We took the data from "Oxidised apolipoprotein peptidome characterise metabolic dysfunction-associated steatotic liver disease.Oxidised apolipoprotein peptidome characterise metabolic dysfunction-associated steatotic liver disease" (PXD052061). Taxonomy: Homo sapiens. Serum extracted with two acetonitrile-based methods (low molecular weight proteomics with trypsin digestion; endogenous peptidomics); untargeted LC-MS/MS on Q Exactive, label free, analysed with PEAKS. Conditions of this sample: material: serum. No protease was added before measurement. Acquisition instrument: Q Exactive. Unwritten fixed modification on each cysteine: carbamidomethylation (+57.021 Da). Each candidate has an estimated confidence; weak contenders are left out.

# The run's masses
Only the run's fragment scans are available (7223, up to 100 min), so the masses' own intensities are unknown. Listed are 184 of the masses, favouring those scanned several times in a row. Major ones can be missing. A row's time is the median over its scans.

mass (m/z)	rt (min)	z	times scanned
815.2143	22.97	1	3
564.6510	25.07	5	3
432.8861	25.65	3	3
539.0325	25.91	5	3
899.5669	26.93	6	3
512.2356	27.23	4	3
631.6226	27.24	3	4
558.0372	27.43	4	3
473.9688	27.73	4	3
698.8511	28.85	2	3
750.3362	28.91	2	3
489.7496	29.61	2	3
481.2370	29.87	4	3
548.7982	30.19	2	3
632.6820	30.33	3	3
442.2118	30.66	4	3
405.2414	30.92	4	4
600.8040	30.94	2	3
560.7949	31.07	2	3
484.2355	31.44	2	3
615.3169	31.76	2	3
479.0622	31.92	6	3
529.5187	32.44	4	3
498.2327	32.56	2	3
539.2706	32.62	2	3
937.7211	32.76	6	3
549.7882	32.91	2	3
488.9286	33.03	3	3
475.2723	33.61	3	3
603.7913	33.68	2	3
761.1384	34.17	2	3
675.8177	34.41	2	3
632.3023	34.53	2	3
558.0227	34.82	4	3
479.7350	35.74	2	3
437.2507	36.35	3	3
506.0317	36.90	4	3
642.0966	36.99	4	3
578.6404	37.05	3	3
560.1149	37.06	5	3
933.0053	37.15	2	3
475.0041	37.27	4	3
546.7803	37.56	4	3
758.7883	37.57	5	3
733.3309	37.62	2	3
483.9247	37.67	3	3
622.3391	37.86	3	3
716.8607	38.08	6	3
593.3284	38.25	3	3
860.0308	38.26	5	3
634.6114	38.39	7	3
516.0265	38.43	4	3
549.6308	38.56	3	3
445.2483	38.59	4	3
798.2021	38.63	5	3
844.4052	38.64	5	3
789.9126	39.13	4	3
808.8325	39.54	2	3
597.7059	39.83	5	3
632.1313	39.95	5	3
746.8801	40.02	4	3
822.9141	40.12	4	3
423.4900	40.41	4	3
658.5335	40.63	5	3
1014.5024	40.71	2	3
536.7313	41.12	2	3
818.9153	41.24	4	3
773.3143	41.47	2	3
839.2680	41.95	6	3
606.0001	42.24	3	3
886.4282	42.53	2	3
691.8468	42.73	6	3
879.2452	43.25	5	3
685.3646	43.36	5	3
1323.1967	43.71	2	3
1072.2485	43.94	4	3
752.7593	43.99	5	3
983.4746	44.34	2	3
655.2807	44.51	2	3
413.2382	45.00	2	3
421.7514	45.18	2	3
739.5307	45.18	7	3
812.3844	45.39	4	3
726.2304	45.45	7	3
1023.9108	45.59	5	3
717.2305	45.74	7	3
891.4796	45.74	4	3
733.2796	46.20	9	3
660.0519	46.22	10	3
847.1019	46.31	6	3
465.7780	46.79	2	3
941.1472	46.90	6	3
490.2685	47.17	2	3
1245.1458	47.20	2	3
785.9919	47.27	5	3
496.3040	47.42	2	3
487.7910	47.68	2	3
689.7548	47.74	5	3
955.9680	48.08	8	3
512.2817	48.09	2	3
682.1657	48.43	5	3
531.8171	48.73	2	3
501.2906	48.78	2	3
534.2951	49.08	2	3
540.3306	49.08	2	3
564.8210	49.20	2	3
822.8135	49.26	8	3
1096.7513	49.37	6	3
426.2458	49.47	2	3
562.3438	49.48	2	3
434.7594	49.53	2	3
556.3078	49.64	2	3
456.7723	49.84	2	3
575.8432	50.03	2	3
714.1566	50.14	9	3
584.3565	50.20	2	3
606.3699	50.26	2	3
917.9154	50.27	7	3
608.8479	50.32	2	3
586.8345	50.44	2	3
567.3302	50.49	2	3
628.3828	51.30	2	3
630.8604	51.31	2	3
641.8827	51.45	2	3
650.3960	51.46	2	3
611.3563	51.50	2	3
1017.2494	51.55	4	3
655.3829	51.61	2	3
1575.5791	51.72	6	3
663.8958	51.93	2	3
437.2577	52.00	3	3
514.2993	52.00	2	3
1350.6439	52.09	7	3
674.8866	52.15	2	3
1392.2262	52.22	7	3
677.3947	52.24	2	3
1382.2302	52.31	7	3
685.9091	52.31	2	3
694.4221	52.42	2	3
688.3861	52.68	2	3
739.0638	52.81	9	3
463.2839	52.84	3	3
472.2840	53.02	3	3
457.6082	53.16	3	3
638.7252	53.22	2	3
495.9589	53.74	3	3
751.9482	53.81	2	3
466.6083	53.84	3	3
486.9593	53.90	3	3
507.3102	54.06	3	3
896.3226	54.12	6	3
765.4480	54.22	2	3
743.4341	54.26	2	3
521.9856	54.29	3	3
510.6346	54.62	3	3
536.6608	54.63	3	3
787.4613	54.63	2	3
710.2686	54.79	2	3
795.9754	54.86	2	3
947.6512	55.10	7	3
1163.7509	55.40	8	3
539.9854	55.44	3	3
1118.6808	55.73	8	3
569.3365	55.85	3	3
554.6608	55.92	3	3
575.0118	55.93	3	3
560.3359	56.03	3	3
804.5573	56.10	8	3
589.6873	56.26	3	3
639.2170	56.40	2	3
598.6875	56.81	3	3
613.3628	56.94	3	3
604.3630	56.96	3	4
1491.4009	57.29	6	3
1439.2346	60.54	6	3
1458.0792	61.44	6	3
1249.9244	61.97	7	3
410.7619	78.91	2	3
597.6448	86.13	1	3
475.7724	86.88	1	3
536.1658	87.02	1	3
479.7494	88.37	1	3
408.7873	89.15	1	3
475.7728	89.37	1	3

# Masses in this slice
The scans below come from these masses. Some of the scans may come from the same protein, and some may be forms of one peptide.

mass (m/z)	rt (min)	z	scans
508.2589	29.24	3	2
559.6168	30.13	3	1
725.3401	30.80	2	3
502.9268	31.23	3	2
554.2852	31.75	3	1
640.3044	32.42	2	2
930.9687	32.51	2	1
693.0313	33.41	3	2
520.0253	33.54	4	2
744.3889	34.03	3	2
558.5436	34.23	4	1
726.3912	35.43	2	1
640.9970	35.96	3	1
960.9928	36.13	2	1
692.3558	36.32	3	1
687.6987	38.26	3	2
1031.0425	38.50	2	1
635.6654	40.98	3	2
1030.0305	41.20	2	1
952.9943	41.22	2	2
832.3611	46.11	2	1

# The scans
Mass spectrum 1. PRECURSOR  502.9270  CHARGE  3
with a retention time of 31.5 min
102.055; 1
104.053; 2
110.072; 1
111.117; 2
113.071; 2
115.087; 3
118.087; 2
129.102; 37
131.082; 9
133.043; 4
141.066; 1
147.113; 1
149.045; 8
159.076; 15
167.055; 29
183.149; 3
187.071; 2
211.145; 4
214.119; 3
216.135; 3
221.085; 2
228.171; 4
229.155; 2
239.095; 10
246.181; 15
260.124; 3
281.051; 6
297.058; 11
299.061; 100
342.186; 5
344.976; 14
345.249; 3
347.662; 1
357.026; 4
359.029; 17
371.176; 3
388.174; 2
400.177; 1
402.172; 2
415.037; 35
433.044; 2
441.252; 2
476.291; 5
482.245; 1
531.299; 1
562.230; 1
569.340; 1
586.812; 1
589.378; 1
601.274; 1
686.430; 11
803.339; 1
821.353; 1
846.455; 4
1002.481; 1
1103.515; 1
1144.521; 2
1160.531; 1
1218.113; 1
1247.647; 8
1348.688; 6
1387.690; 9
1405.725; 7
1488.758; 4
Peak annotations:
118.087,y1 +V
246.181,y2 +K
345.249,y3 +V
476.291,y4 +M
589.378,y5 +L
686.430,y6 +P
846.455,y7 +C
531.299,y9^2 +SK
1247.647,y11 +GE
1348.688,y12 +T
1405.725,y13 +G
159.076,b2 +TG
260.124,b3 +T
821.353,b8
228.171,y2-18
229.155,y2-17
586.812,y10-18^2
1387.690,y13-18
141.066,b2-18
803.339,b8-18
402.172,b8-18^2
1144.521,b11-18
131.082,a2
342.186,int. PLM
371.176,int. CPL
441.252,int. PLMV
102.055,immonium E
104.053,immonium M
133.043,immonium C(cam)
Suggested sequence: TGTGESKCPLMVKV, probability 0.99
Source protein: Transthyretin (TTR, P02766)

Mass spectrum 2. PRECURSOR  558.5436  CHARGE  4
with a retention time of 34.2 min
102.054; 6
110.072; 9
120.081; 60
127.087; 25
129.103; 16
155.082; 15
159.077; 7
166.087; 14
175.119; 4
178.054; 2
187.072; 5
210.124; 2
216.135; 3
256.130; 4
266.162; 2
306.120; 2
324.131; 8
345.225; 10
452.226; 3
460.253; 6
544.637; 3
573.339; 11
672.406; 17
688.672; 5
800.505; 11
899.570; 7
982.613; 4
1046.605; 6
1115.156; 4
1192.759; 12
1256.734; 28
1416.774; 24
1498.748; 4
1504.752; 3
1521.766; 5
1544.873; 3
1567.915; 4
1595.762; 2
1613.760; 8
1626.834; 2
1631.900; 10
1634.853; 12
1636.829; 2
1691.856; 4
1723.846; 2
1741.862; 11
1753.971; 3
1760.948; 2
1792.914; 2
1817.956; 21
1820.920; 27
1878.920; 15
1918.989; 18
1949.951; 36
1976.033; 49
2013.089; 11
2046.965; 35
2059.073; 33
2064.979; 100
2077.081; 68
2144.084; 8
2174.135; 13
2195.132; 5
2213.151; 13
Peak annotations:
175.119,y1 +R
345.225,y3 +AV
460.253,y4 +D
573.339,y5 +L
672.406,y6 +V
800.505,y7 +K
899.570,y8 +V
1046.605,y9 +M(ox)
1256.734,y11 +PL
1416.774,y12 +C
1544.873,y13 +K
1631.900,y14 +S
544.637,y14^3
1760.948,y15 +E
1817.956,y16 +G
1976.033,y18 +GT
2077.081,y19 +T
2174.135,y20 +P
155.082,b2 +GP
256.130,b3 +T
982.613,y9-64
1753.971,y16-64
2013.089,y19-64
2059.073,y19-18
127.087,a2
159.077,int. TG
187.072,int. GE
216.135,int. SK
102.054,immonium E
Suggested sequence: GPTGTGESKCPLM(ox)VKVLDAVR, probability 0.99
Source protein: Transthyretin (TTR, P02766)

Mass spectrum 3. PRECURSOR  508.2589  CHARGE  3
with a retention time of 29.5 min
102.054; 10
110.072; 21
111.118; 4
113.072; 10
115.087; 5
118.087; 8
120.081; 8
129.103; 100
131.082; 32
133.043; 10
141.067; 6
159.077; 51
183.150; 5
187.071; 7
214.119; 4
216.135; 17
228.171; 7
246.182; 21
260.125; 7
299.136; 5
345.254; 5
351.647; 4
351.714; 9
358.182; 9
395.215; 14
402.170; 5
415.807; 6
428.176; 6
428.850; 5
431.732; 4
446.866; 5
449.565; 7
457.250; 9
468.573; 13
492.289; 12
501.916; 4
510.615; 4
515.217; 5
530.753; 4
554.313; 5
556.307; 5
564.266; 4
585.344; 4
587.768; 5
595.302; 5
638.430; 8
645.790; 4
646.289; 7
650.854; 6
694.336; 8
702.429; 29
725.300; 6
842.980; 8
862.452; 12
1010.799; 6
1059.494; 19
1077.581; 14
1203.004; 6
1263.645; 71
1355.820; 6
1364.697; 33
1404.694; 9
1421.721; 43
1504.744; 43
Relative to scan 1, the neutral mass is about 16.00 Da heavier. Shared peaks include that scan's b2, b3, y1, y2 and y3. Moved by the same mass: scan 1's y4 to 492.289, y6 to 702.429, y7 to 862.452, y11 to 1263.645, y12 to 1364.697.
Peak annotations:
118.087,y1 +V
246.182,y2 +K
345.254,y3 +V
492.289,y4 +M(ox)
702.429,y6 +PL
351.714,y6^2
862.452,y7 +C
431.732,y7^2
1077.581,y9 +SK
1263.645,y11 +GE
1364.697,y12 +T
1421.721,y13 +G
159.077,b2 +TG
260.125,b3 +T
228.171,y2-18
638.430,y6-64
595.302,y10-17^2
1404.694,y13-17
141.067,b2-18
299.136,b4-18
428.176,b5-18
515.217,b6-18
402.170,b8-18^2
694.336,b13-18^2
131.082,a2
187.071,int. GE
216.135,int. SK
358.182,int. PLM(ox)
457.250,int. PLM(ox)V
585.344,int. PLM(ox)VK
133.043,immonium C(cam)
Suggested sequence: TGTGESKCPLM(ox)VKV, probability 0.99
Source protein: Transthyretin (TTR, P02766)

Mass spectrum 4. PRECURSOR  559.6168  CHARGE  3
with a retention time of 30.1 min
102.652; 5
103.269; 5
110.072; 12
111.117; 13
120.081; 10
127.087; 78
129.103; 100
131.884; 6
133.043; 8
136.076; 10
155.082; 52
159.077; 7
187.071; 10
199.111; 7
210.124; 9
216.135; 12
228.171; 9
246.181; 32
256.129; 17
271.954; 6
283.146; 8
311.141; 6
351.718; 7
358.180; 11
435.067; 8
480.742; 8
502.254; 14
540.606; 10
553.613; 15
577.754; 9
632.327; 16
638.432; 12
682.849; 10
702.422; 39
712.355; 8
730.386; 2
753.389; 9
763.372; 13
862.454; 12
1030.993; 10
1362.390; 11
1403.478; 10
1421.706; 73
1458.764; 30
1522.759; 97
Compared with scan 3, the neutral mass is about 154.07 Da heavier. Recurring here: that scan's y2, y6, y6^2, y7 and y13.
Peak annotations:
246.181,y2 +KV
702.422,y6
351.718,y6^2
862.454,y7 +C
632.327,y11^2
682.849,y12^2 +T
1421.706,y13 +G
1522.759,y14 +T
540.606,y15^3 +P
155.082,b2 +GP
256.129,b3 +T
228.171,y2-18
1458.764,y14-64
127.087,a2
553.613,precursor-18^3
159.077,int. TG
187.071,int. GE
216.135,int. SK
358.180,int. PLM(ox)
133.043,immonium C(cam)
Suggested sequence: GPTGTGESKCPLM(ox)VKV, probability 0.90
Source protein: Transthyretin (TTR, P02766)

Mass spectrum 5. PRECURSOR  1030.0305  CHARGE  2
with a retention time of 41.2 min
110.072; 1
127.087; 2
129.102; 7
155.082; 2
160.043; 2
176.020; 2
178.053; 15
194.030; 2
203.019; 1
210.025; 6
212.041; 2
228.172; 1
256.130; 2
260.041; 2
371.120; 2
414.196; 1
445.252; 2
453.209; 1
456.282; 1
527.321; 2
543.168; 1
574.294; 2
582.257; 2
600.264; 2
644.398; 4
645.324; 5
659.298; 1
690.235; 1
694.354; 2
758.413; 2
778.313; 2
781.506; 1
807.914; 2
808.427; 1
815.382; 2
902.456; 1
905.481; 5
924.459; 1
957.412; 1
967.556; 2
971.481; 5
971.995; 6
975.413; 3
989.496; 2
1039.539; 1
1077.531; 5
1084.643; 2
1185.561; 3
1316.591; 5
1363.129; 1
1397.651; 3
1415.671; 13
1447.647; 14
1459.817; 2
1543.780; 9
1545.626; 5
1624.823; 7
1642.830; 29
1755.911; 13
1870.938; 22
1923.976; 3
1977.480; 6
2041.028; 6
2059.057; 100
Against scan 2, the neutral mass is about 172.10 Da lighter. The peaks in common include scan 2's b2 and b3. Shifted by that mass: that scan's y11 to 1084.643 (y10 here), y14 to 1459.817 (y13 here).
Peak annotations:
644.398,y6
1084.643,y10
1459.817,y13 +SKC
902.456,y17^2
155.082,b2 +GP
256.130,b3 +T
414.196,b5 +GT
600.264,b7 +GE
815.382,b9 +SK
975.413,b10 +C
1185.561,b12 +PL
1316.591,b13 +M
1415.671,b14 +V
1543.780,b15 +K
1642.830,b16 +V
1755.911,b17 +L
1870.938,b18 +D
971.481,b19^2 +A
453.209,b6-18
582.257,b7-18
957.412,b10-18
1397.651,b14-18
1624.823,b16-18
1923.976,b19-18
127.087,a2
2059.057,precursor
456.282,int. KVLD
Suggested sequence: GPTGTGESKCPLMVKVLDAV, probability 0.99
Source protein: Transthyretin (TTR, P02766)

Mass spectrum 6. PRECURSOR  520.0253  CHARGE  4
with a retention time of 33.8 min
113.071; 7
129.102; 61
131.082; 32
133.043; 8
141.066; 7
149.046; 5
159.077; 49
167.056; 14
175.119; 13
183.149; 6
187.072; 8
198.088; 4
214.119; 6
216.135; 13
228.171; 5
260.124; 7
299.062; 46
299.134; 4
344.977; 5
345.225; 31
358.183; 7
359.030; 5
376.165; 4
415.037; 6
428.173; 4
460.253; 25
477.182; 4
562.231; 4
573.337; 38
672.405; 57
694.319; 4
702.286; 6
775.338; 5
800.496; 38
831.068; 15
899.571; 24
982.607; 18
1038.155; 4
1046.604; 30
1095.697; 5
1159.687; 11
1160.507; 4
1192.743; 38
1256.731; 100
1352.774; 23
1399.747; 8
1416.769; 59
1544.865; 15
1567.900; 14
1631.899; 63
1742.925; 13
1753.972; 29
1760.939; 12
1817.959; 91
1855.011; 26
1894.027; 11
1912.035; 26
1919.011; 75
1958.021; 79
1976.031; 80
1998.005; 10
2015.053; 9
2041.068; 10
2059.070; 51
Against scan 2, this peptide measures about 154.07 Da lighter. Shared peaks include scan 2's y9, y11, y12, y13, y14, y15, y16 and y18.
Peak annotations:
175.119,y1 +R
345.225,y3 +AV
460.253,y4 +D
573.337,y5 +L
672.405,y6 +V
800.496,y7 +K
899.571,y8 +V
1046.604,y9 +M(ox)
1159.687,y10 +L
1256.731,y11 +P
1416.769,y12 +C
1544.865,y13 +K
1631.899,y14 +S
1760.939,y15 +E
1817.959,y16 +G
1919.011,y17 +T
1976.031,y18 +G
159.077,b2 +TG
260.124,b3 +T
982.607,y9-64
1095.697,y10-64
1192.743,y11-64
1352.774,y12-64
1399.747,y12-17
1567.900,y14-64
1742.925,y15-18
1753.972,y16-64
1855.011,y17-64
1912.035,y18-64
1958.021,y18-18
141.066,b2-18
299.134,b4-18
428.173,b5-18
1160.507,b11-18
131.082,a2
187.072,int. GE
216.135,int. SK
228.171,int. VK
358.183,int. PLM(ox)
376.165,int. SKC
133.043,immonium C(cam)
Suggested sequence: TGTGESKCPLM(ox)VKVLDAVR, probability 0.99
Source protein: Transthyretin (TTR, P02766)

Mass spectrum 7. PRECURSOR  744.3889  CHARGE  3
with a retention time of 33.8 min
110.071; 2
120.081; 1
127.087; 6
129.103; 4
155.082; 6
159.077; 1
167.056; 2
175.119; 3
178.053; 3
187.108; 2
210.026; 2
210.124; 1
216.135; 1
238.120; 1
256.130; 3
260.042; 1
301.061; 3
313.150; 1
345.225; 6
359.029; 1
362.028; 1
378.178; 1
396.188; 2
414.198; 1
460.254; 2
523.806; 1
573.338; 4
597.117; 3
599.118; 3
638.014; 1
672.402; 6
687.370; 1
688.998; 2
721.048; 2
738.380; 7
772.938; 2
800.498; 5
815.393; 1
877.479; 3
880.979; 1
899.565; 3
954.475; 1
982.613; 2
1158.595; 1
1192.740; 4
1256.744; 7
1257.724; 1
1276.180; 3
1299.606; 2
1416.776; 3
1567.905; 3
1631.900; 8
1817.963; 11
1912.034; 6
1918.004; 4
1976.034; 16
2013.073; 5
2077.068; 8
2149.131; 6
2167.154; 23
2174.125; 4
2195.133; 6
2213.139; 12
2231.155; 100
The same neutral mass as scan 2, at another charge and at about the same time. The peaks in common include that scan's y8, y11, y12, y14, y16, y18, y19 and y20.
Peak annotations:
175.119,y1 +R
345.225,y3 +AV
460.254,y4 +D
573.338,y5 +L
672.402,y6 +V
800.498,y7 +K
899.565,y8 +V
523.806,y9^2 +M(ox)
1256.744,y11 +PL
1416.776,y12 +C
772.938,y13^2 +K
1631.900,y14 +S
880.979,y15^2 +E
1817.963,y16 +G
1976.034,y18 +GT
2077.068,y19 +T
2174.125,y20 +P
155.082,b2 +GP
256.130,b3 +T
313.150,b4 +G
414.198,b5 +T
815.393,b9
982.613,y9-64
1192.740,y11-64
1567.905,y14-64
1912.034,y18-64
2013.073,y19-64
238.120,b3-18
396.188,b5-18
127.087,a2
738.380,precursor-18^3
2231.155,precursor
Suggested sequence: GPTGTGESKCPLM(ox)VKVLDAVR, probability 0.99
Source protein: Transthyretin (TTR, P02766)

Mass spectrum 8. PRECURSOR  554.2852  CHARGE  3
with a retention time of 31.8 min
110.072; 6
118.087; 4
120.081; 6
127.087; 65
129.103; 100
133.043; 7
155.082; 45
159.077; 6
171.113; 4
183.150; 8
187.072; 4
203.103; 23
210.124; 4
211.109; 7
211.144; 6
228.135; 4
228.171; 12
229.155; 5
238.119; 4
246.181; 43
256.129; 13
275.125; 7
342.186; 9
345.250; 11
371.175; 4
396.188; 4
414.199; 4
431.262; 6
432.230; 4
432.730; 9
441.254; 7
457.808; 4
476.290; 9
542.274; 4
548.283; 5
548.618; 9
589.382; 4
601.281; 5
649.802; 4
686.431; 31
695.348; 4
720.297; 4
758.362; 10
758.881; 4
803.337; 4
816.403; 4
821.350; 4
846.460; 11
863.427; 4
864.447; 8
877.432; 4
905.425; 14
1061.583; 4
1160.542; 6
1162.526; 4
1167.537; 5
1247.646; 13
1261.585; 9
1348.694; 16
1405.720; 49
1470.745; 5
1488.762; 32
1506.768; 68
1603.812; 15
Relative to scan 4, the neutral mass is about 15.99 Da lighter. The peaks in common include that scan's b2, b3 and y2. Shifted by that mass: scan 4's y6 to 686.431, y7 to 846.460, y13 to 1405.720, y14 to 1506.768.
Peak annotations:
118.087,y1 +V
246.181,y2 +K
345.250,y3 +V
476.290,y4 +M
589.382,y5 +L
686.431,y6 +P
846.460,y7 +C
1061.583,y9 +SK
1247.646,y11 +GE
1348.694,y12 +T
1405.720,y13 +G
1506.768,y14 +T
1603.812,y15 +P
155.082,b2 +GP
256.129,b3 +T
414.199,b5 +GT
228.171,y2-18
229.155,y2-17
1488.762,y14-18
238.119,b3-18
396.188,b5-18
1167.537,b12-18
649.802,b13-18^2
127.087,a2
228.135,a3
548.283,precursor-18^3
159.077,int. TG
183.150,int. PL-28
187.072,int. GE
211.144,int. PL
342.186,int. PLM
371.175,int. CPL
441.254,int. PLMV
133.043,immonium C(cam)
548.618,precursor-18^3 isotope
Suggested sequence: GPTGTGESKCPLMVKV, probability 0.99
Source protein: Transthyretin (TTR, P02766)

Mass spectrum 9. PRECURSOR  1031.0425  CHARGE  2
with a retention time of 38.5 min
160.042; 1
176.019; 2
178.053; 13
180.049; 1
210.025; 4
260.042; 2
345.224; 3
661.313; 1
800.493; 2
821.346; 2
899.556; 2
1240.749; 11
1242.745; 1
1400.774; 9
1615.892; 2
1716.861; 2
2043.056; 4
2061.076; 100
Compared with scan 6, the neutral mass is about 16.00 Da lighter. The peaks in common include scan 6's y3, y7 and y8. Moved by the same mass: scan 6's y11 to 1240.749, y12 to 1400.774, y14 to 1615.892.
Peak annotations:
345.224,y3 +AVR
800.493,y7
899.556,y8 +V
1240.749,y11 +PLM
1400.774,y12 +C
1615.892,y14 +SK
661.313,b7
821.346,b8 +C
1716.861,b16
2061.076,precursor
Suggested sequence: TGTGESKCPLMVKVLDAVR, probability 0.90
Source protein: Transthyretin (TTR, P02766)

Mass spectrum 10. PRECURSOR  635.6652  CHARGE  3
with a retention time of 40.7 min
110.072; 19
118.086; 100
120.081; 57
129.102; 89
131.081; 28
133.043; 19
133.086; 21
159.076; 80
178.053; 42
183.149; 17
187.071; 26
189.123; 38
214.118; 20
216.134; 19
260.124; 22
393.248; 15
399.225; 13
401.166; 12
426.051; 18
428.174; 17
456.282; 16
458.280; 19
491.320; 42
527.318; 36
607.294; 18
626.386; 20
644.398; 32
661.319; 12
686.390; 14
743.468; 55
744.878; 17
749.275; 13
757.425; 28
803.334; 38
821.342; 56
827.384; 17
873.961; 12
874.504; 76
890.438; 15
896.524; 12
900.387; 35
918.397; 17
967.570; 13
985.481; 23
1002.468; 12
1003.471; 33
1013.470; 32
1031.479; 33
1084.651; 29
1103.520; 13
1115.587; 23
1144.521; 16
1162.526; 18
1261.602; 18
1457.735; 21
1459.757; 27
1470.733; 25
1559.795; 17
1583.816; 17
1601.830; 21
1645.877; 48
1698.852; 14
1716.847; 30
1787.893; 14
Relative to scan 5, the neutral mass is about 154.07 Da lighter. The peaks in common include scan 5's y6 and y10. Shifted by that mass: that scan's b5 to 260.124 (b3 here), b9 to 661.319 (b7 here), b10 to 821.342 (b8 here), b12 to 1031.479 (b10 here), b13 to 1162.526 (b11 here).
Peak annotations:
118.086,y1 +V
189.123,y2 +A
644.398,y6
743.468,y7 +V
874.504,y8 +M
1084.651,y10 +PL
1645.877,y15
873.961,y16^2 +T
159.076,b2 +TG
260.124,b3 +T
661.319,b7
821.342,b8 +C
918.397,b9 +P
1031.479,b10 +L
1162.526,b11 +M
1261.602,b12 +V
744.878,b14^2 +KV
1601.830,b15 +L
1716.847,b16 +D
1787.893,b17 +A
399.225,y4-18
626.386,y6-18
428.174,b5-18
803.334,b8-18
900.387,b9-18
1013.470,b10-18
1144.521,b11-18
1470.733,b14-18
1583.816,b15-18
1698.852,b16-18
131.081,a2
187.071,int. GE
216.134,int. SK
456.282,int. KVLD
458.280,int. MVKV
133.043,immonium C(cam)
Suggested sequence: TGTGESKCPLMVKVLDAV, probability 0.99
Source protein: Transthyretin (TTR, P02766)

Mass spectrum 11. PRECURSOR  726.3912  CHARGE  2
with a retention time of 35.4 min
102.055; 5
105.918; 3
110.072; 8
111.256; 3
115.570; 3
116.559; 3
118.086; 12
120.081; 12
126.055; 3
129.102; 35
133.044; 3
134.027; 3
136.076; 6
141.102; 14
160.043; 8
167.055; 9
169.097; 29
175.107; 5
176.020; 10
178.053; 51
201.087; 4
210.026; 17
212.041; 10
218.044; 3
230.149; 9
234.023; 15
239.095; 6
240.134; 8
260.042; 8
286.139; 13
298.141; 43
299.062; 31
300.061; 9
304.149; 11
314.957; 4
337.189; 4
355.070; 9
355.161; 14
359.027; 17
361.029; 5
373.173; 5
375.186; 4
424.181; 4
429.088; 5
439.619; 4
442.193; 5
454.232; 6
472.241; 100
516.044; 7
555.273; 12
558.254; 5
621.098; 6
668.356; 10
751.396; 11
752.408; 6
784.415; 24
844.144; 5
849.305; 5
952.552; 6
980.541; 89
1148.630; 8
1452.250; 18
Peak annotations:
118.086,y1 +V
175.107,y2 +G
304.149,y3 +E
375.186,y4 +A
472.241,y5 +P
668.356,y7 +PV
230.149,b2 +TK
784.415,b8
980.541,b10 +PV
1148.630,b12 +PA
286.139,y3-18
454.232,y5-18
240.134,int. PAA
298.141,int. PAE
355.161,int. PAEG
442.193,int. PAASD
555.273,int. PAASDL
102.055,immonium E
Suggested sequence: TKPAASDLPVPAEGV, probability 0.99
Source protein: Caldesmon (CALD1, Q05682)

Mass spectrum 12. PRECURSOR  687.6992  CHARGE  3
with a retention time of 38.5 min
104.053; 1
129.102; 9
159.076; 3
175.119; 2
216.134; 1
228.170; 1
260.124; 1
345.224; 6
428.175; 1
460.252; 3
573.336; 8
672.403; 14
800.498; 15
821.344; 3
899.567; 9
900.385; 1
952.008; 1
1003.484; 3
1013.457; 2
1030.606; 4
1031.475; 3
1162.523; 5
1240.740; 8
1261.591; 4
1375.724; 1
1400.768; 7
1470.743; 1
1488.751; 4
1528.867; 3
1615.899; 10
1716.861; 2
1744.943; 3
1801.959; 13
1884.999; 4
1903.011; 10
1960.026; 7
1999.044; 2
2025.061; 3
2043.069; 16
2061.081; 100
The same neutral mass as scan 9, in a different charge state and at about the same time. The peaks in common include that scan's b8, b16, y3, y7, y8, y11, y12 and y14.
Peak annotations:
175.119,y1 +R
345.224,y3 +AV
460.252,y4 +D
573.336,y5 +L
672.403,y6 +V
800.498,y7 +K
899.567,y8 +V
1030.606,y9 +M
1240.740,y11 +PL
1400.768,y12 +C
1528.867,y13 +K
1615.899,y14 +S
1744.943,y15 +E
1801.959,y16 +G
1903.011,y17 +T
952.008,y17^2
1960.026,y18 +G
159.076,b2 +TG
260.124,b3 +T
821.344,b8
1031.475,b10 +PL
1162.523,b11 +M
1261.591,b12 +V
1488.751,b14 +KV
1716.861,b16 +LD
1884.999,y17-18
428.175,b5-18
900.385,b9-18
1470.743,b14-18
1003.484,a10
2061.081,precursor
216.134,int. SK
228.170,int. VK
104.053,immonium M
Suggested sequence: TGTGESKCPLMVKVLDAVR, probability 0.99
Source protein: Transthyretin (TTR, P02766)

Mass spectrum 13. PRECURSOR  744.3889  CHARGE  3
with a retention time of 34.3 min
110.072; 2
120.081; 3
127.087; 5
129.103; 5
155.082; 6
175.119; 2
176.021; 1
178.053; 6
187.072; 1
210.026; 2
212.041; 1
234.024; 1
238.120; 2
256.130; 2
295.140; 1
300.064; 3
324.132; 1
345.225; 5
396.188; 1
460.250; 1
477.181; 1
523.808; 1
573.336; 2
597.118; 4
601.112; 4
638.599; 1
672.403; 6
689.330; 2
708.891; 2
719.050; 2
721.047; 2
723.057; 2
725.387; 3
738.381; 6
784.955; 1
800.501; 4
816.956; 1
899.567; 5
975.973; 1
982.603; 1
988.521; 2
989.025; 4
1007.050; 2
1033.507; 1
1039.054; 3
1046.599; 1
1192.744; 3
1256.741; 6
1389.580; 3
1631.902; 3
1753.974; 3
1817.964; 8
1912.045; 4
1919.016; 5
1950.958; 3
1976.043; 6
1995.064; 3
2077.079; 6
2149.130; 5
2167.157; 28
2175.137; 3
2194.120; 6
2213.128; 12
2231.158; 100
Same precursor as scan 7. The peaks in common include that scan's y7, y8, y9^2, y11, y14, y16, y18 and y19.
Peak annotations:
175.119,y1 +R
345.225,y3 +AV
460.250,y4 +D
573.336,y5 +L
672.403,y6 +V
800.501,y7 +K
899.567,y8 +V
1046.599,y9 +M(ox)
523.808,y9^2
1256.741,y11 +PL
708.891,y12^2 +C
1631.902,y14 +SK
1817.964,y16 +GE
1919.016,y17 +T
1976.043,y18 +G
988.521,y18^2
2077.079,y19 +T
1039.054,y19^2
725.387,y20^3 +P
155.082,b2 +GP
256.130,b3 +T
982.603,y9-64
1192.744,y11-64
1753.974,y16-64
1912.045,y18-64
1007.050,y19-64^2
238.120,b3-18
295.140,b4-18
396.188,b5-18
127.087,a2
723.057,precursor-64^3
738.381,precursor-18^3
2231.158,precursor
989.025,y18^2 isotope
Suggested sequence: GPTGTGESKCPLM(ox)VKVLDAVR, probability 0.99
Source protein: Transthyretin (TTR, P02766)

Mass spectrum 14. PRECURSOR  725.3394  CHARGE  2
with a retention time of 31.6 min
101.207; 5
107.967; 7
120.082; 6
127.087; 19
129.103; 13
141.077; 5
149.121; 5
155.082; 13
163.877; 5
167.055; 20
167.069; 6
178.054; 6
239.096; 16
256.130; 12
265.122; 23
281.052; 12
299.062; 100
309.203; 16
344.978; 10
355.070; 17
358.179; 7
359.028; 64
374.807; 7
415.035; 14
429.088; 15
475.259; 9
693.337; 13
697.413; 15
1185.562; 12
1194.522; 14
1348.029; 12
Relative to scan 4, this peptide measures about 227.16 Da lighter. Recurring here: scan 4's b2 and b3. Moved by the same mass: that scan's y6 to 475.259 (y4 here).
Peak annotations:
265.122,y2 +M(ox)V
475.259,y4 +PL
155.082,b2 +GP
256.130,b3 +T
1185.562,b12
127.087,a2
693.337,precursor-64^2
Suggested sequence: GPTGTGESKCPLM(ox)V, probability 0.90
Source protein: Transthyretin (TTR, P02766)

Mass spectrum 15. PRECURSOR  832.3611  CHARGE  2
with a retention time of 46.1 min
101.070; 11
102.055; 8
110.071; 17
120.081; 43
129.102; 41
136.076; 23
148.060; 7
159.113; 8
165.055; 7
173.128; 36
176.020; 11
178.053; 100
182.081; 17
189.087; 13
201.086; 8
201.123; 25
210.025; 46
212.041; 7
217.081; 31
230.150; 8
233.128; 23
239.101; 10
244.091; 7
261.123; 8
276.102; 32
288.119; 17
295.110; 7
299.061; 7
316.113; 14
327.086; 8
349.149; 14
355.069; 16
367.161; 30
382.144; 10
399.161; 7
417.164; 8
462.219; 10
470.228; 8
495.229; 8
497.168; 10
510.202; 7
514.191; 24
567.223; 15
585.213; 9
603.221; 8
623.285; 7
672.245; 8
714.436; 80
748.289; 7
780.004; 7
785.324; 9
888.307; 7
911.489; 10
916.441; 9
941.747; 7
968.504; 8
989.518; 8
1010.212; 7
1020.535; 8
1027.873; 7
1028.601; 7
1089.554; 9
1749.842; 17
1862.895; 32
Peak annotations:
182.081,y1 +Y
239.101,y2 +G
367.161,y3 +Q
514.191,y4 +M(ox)
748.289,y6 +SF
217.081,b2 +SE
288.119,b3 +A
417.164,b4 +E
603.221,b6 +DA
916.441,b9 +SLL
349.149,y3-18
497.168,y4-17
585.213,b6-18
672.245,b7-18
785.324,b8-18
189.087,a2
316.113,int. AED
382.144,int. SFM(ox)
495.229,int. LSFM(ox)
510.202,int. SFM(ox)Q
101.070,immonium Q
102.055,immonium E
120.081,immonium F
136.076,immonium Y
Suggested sequence: SEAEDASLLSFM(ox)QGY, probability 0.99
Source protein: Apolipoprotein C-III (APOC3, P02656)

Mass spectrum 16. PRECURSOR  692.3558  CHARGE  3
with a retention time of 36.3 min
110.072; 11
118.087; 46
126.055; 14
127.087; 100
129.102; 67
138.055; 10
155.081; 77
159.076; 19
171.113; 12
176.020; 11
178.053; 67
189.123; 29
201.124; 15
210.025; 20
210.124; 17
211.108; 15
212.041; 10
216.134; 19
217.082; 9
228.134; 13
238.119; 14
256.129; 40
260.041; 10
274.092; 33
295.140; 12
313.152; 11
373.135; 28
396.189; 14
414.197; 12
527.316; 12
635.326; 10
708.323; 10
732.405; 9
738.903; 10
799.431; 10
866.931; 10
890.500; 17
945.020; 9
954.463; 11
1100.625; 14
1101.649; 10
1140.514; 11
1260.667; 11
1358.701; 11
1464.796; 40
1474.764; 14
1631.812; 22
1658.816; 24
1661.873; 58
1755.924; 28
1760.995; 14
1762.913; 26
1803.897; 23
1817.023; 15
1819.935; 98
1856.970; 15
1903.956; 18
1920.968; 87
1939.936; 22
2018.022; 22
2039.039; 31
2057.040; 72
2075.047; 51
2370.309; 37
Relative to scan 5, this peptide measures about 16.00 Da heavier. Shared peaks include scan 5's b2, b3 and b5. Moved by the same mass: that scan's b16 to 1658.816, y10 to 1100.625.
Peak annotations:
118.087,y1 +V
189.123,y2 +A
890.500,y8
1100.625,y10 +PL
1260.667,y11 +C
1661.873,y15
1762.913,y16 +T
1819.935,y17 +G
1920.968,y18 +T
2018.022,y19 +P
155.081,b2 +GP
256.129,b3 +T
313.152,b4 +G
414.197,b5 +T
1658.816,b16
171.113,y2-18
1755.924,y17-64
1856.970,y18-64
1903.956,y18-17
238.119,b3-18
295.140,b4-18
396.189,b5-18
1939.936,b19-18
127.087,a2
228.134,a3
2075.047,precursor
159.076,int. TG
216.134,int. SK
217.082,int. ES
Suggested sequence: GPTGTGESKCPLM(ox)VKVLDAV, probability 0.99
Source protein: Transthyretin (TTR, P02766)

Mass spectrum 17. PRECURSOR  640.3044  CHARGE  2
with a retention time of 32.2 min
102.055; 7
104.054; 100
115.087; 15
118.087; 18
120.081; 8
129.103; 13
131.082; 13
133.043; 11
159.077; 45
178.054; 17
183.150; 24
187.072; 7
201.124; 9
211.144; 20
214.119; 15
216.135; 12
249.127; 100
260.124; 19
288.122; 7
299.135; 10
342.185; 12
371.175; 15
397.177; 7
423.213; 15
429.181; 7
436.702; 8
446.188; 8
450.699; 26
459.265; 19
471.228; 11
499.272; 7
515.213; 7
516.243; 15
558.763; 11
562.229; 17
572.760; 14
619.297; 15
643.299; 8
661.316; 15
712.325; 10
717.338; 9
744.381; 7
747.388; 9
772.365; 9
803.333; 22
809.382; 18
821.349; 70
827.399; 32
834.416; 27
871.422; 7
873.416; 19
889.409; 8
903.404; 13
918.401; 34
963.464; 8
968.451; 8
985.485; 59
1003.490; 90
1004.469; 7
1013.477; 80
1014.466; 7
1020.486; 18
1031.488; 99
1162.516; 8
Against scan 1, the neutral mass is about 227.16 Da lighter. Shared peaks include scan 1's b2, b3, b8 and y1. Shifted by that mass: that scan's y4 to 249.127 (y2 here), y6 to 459.265 (y4 here), y7 to 619.297 (y5 here), y11 to 1020.486 (y9 here).
Peak annotations:
118.087,y1 +V
249.127,y2 +M
459.265,y4 +PL
619.297,y5 +C
747.388,y6 +K
834.416,y7 +S
963.464,y8 +E
1020.486,y9 +G
159.077,b2 +TG
260.124,b3 +T
446.188,b5 +GE
661.316,b7 +SK
821.349,b8 +C
918.401,b9 +P
1031.488,b10 +L
516.243,b10^2
1162.516,b11 +M
299.135,b4-18
515.213,b6-18
643.299,b7-18
803.333,b8-18
450.699,b9-18^2
1013.477,b10-18
1014.466,b10-17
572.760,b11-18^2
131.082,a2
1003.490,a10
183.150,int. PL-28
187.072,int. GE
211.144,int. PL
216.135,int. SK
288.122,int. TGE
342.185,int. PLM
371.175,int. CPL
499.272,int. KCPL
102.055,immonium E
104.054,immonium M
133.043,immonium C(cam)
Suggested sequence: TGTGESKCPLMV, probability 0.99
Source protein: Transthyretin (TTR, P02766)

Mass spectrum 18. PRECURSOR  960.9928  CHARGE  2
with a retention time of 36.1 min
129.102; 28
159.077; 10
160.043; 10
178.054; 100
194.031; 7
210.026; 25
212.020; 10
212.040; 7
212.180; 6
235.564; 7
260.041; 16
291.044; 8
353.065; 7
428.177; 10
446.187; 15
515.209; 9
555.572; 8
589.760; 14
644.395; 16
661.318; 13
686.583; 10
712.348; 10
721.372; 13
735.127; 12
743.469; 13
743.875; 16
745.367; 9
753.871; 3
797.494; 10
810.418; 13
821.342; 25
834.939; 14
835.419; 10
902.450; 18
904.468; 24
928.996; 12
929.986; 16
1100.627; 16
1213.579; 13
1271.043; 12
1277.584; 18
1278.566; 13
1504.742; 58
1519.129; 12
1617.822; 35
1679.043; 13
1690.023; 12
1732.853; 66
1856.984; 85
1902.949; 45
Compared with scan 10, the neutral mass is about 16.00 Da heavier. The peaks in common include scan 10's b2, b7, b8, y6 and y7. Moved by the same mass: that scan's b12 to 1277.584, b15 to 1617.822, b16 to 1732.853, y10 to 1100.627.
Peak annotations:
644.395,y6
743.469,y7 +V
1100.627,y10 +PLM(ox)
159.077,b2 +TG
446.187,b5 +TGE
661.318,b7 +SK
821.342,b8 +C
589.760,b11^2 +PLM(ox)
1277.584,b12 +V
1504.742,b14 +KV
1617.822,b15 +L
1732.853,b16 +D
902.450,b17^2 +A
428.177,b5-18
515.209,b6-18
1213.579,b12-64
743.875,b14-18^2
928.996,precursor-64^2
Suggested sequence: TGTGESKCPLM(ox)VKVLDAV, probability 0.99
Source protein: Transthyretin (TTR, P02766)

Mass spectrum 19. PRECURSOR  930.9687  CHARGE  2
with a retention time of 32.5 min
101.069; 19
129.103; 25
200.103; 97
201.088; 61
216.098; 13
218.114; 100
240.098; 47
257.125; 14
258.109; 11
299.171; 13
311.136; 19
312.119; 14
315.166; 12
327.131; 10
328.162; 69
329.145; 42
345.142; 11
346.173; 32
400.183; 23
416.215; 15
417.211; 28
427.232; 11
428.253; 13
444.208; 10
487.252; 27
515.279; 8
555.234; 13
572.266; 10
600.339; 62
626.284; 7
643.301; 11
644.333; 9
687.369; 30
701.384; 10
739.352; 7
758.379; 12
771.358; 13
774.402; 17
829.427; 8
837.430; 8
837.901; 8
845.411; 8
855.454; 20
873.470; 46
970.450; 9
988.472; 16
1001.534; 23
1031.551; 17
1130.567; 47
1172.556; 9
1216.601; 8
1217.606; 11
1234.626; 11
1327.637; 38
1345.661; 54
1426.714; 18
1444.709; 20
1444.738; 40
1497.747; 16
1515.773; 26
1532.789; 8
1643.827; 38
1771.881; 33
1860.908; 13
Peak annotations:
218.114,y2 +QA
346.173,y3 +Q
417.211,y4 +A
644.333,y6 +QV
988.472,y9 +QES
416.215,b4
487.252,b5 +A
600.339,b6 +L
687.369,b7 +S
774.402,b8 +S
873.470,b9 +V
1001.534,b10 +Q
1130.567,b11 +E
1217.606,b12 +S
1345.661,b13 +Q
1444.738,b14 +V
1515.773,b15 +A
758.379,b15^2
1643.827,b16 +Q
1771.881,b17 +Q
200.103,y2-18
201.088,y2-17
328.162,y3-18
329.145,y3-17
400.183,y4-17
970.450,y9-18
855.454,b9-18
1327.637,b13-18
1426.714,b14-18
1497.747,b15-18
216.098,int. SQ
240.098,int. QE-18
257.125,int. QQ
258.109,int. QE
299.171,int. QVA
315.166,int. AKD
327.131,int. QES-18
345.142,int. QES
427.232,int. QVAQ
428.253,int. KDAL
444.208,int. SVQE
Suggested sequence: TAKDALSSVQESQVAQQA, probability 0.99
Source protein: Apolipoprotein C-III (APOC3, P02656)

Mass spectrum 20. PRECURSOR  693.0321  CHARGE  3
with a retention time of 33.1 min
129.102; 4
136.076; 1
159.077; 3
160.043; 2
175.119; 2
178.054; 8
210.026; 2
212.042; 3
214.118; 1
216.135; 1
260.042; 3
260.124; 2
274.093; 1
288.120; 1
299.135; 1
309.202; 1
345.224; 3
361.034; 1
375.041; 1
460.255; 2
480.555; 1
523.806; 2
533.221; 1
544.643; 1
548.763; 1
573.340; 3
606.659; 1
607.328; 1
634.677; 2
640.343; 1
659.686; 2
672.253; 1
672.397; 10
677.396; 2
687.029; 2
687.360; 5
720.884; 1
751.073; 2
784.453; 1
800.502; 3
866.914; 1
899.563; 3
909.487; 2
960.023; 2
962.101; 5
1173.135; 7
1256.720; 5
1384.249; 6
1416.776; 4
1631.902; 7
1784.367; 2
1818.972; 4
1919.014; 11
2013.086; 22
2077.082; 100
The same neutral mass as scan 6, at another charge. The peaks in common include scan 6's y4, y5, y6, y7, y8, y12, y14 and y17.
Peak annotations:
175.119,y1 +R
345.224,y3 +AV
460.255,y4 +D
573.340,y5 +L
672.397,y6 +V
800.502,y7 +K
899.563,y8 +V
523.806,y9^2 +M(ox)
1416.776,y12 +CPL
1631.902,y14 +SK
909.487,y16^2 +GE
606.659,y16^3
1919.014,y17 +T
960.023,y17^2
640.343,y17^3
159.077,b2 +TG
260.124,b3 +T
533.221,b6 +GES
299.135,b4-18
687.029,precursor-18^3
687.360,precursor-17^3
2077.082,precursor
288.120,int. TGE
Suggested sequence: TGTGESKCPLM(ox)VKVLDAVR, probability 0.99
Source protein: Transthyretin (TTR, P02766)

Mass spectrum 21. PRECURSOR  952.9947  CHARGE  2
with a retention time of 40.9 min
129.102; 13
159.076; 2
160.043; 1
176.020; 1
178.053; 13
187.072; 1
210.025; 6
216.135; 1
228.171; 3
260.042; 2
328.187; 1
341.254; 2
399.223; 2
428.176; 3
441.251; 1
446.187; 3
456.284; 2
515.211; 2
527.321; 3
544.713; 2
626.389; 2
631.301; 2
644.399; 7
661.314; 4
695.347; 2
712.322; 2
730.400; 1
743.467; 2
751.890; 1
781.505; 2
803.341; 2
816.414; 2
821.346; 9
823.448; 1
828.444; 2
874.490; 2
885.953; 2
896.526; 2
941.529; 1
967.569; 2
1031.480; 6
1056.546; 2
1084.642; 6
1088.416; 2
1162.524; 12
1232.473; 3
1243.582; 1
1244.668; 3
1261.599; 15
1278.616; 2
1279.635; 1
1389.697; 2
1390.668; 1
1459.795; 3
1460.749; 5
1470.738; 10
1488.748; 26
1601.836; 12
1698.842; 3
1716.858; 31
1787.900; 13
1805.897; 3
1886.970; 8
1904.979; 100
The same neutral mass as scan 10, at another charge and at about the same time. Shared peaks include that scan's b12, b15, b16, b17, y6, y7, y8 and y10.
Peak annotations:
644.399,y6
743.467,y7 +V
874.490,y8 +M
1084.642,y10 +PL
1244.668,y11 +C
1459.795,y13 +SK
730.400,y13^2
823.448,y15^2 +GE
159.076,b2 +TG
446.187,b5 +TGE
661.314,b7 +SK
821.346,b8 +C
1031.480,b10 +PL
1162.524,b11 +M
1261.599,b12 +V
631.301,b12^2
1389.697,b13 +K
695.347,b13^2
1488.748,b14 +V
1601.836,b15 +L
1716.858,b16 +D
1787.900,b17 +A
399.223,y4-18
626.389,y6-18
428.176,b5-18
515.211,b6-18
803.341,b8-18
1243.582,b12-18
1470.738,b14-18
1698.842,b16-18
885.953,b17-17^2
1460.749,a14
1904.979,precursor
187.072,int. GE
216.135,int. SK
228.171,int. VK
328.187,int. VLD
341.254,int. KVL
441.251,int. PLMV
456.284,int. KVLD
Suggested sequence: TGTGESKCPLMVKVLDAV, probability 0.99
Source protein: Transthyretin (TTR, P02766)

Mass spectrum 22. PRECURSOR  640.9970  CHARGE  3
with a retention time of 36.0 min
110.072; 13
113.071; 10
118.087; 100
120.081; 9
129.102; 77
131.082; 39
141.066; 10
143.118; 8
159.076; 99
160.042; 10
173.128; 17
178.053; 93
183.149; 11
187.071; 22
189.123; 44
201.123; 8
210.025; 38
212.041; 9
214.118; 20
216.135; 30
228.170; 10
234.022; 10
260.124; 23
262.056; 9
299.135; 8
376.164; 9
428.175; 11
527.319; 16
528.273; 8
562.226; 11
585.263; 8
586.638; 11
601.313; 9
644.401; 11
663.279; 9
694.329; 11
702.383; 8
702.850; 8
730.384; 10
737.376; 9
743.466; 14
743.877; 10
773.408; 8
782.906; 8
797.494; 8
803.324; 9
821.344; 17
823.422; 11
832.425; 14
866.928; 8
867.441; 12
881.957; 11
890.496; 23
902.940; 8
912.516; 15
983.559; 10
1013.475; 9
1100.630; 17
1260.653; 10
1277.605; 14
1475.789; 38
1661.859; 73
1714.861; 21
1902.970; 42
The same neutral mass as scan 18, at another charge and at about the same time. Recurring here: scan 18's b2, b8, b12, y6, y7 and y10.
Peak annotations:
118.087,y1 +V
189.123,y2 +A
644.401,y6
743.466,y7 +V
890.496,y8 +M(ox)
1100.630,y10 +PL
1260.653,y11 +C
1475.789,y13 +SK
1661.859,y15 +GE
881.957,y16^2 +T
159.076,b2 +TG
260.124,b3 +T
821.344,b8
1277.605,b12
866.928,b16^2
141.066,b2-18
299.135,b4-18
428.175,b5-18
803.324,b8-18
1013.475,b10-18
694.329,b13-18^2
743.877,b14-18^2
1714.861,b16-18
131.082,a2
187.071,int. GE
216.135,int. SK
228.170,int. VK
376.164,int. SKC
Suggested sequence: TGTGESKCPLM(ox)VKVLDAV, probability 0.99
Source protein: Transthyretin (TTR, P02766)

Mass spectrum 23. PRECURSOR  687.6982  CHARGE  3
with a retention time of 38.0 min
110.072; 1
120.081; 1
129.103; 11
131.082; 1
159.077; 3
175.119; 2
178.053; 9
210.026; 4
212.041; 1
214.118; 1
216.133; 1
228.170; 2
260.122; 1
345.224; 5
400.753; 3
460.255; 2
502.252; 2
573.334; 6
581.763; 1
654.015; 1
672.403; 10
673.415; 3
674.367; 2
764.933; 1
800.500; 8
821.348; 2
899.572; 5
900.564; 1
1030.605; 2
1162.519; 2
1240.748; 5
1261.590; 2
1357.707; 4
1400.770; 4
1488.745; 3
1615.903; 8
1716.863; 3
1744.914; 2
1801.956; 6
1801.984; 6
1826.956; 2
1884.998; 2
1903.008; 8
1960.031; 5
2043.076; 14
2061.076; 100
Same neutral mass as scan 9, at another charge. Recurring here: that scan's b8, b16, y3, y7, y8, y11, y12 and y14.
Peak annotations:
175.119,y1 +R
345.224,y3 +AV
460.255,y4 +D
573.334,y5 +L
672.403,y6 +V
800.500,y7 +K
400.753,y7^2
899.572,y8 +V
1030.605,y9 +M
1240.748,y11 +PL
1400.770,y12 +C
764.933,y13^2 +K
1615.903,y14 +S
1801.956,y16 +GE
1903.008,y17 +T
1960.031,y18 +G
654.015,y18^3
159.077,b2 +TG
260.122,b3 +T
821.348,b8
1162.519,b11 +PLM
581.763,b11^2
1261.590,b12 +V
1488.745,b14 +KV
1716.863,b16 +LD
1884.998,y17-18
131.082,a2
2061.076,precursor
Suggested sequence: TGTGESKCPLMVKVLDAVR, probability 0.99
Source protein: Transthyretin (TTR, P02766)

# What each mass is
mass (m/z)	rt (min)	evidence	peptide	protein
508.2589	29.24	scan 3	TGTGESKCPLM(ox)VKV	TTR
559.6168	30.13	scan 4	GPTGTGESKCPLM(ox)VKV	TTR
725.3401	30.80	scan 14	GPTGTGESKCPLM(ox)V	TTR
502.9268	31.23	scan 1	TGTGESKCPLMVKV	TTR
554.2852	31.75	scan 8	GPTGTGESKCPLMVKV	TTR
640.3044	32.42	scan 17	TGTGESKCPLMV	TTR
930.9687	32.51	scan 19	TAKDALSSVQESQVAQQA	APOC3
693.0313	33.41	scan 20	TGTGESKCPLM(ox)VKVLDAVR	TTR
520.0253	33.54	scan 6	TGTGESKCPLM(ox)VKVLDAVR	TTR
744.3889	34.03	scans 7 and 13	GPTGTGESKCPLM(ox)VKVLDAVR	TTR
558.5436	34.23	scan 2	GPTGTGESKCPLM(ox)VKVLDAVR	TTR
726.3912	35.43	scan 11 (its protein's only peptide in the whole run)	TKPAASDLPVPAEGV	CALD1 (rests on one peptide)
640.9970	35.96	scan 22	TGTGESKCPLM(ox)VKVLDAV	TTR
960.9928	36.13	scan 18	TGTGESKCPLM(ox)VKVLDAV	TTR
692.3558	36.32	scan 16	GPTGTGESKCPLM(ox)VKVLDAV	TTR
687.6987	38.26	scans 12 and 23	TGTGESKCPLMVKVLDAVR	TTR
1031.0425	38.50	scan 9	TGTGESKCPLMVKVLDAVR	TTR
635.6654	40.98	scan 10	TGTGESKCPLMVKVLDAV	TTR
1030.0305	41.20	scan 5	GPTGTGESKCPLMVKVLDAV	TTR
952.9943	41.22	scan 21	TGTGESKCPLMVKVLDAV	TTR
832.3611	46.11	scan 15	SEAEDASLLSFM(ox)QGY	APOC3

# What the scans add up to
- Scans 1, 2, 3, 4, 5, 6, 7, 8, 9, 10, 12, 13, 14, 16, 17, 18, 20, 21, 22 and 23: 8 peptides of Transthyretin (TTR, P02766). These scans cover residues 21-41 of its 147 residues.
- Scans 15 and 19: 2 peptides of Apolipoprotein C-III (APOC3, P02656). These scans cover residues 21-35 and 42-59 of its 99 residues.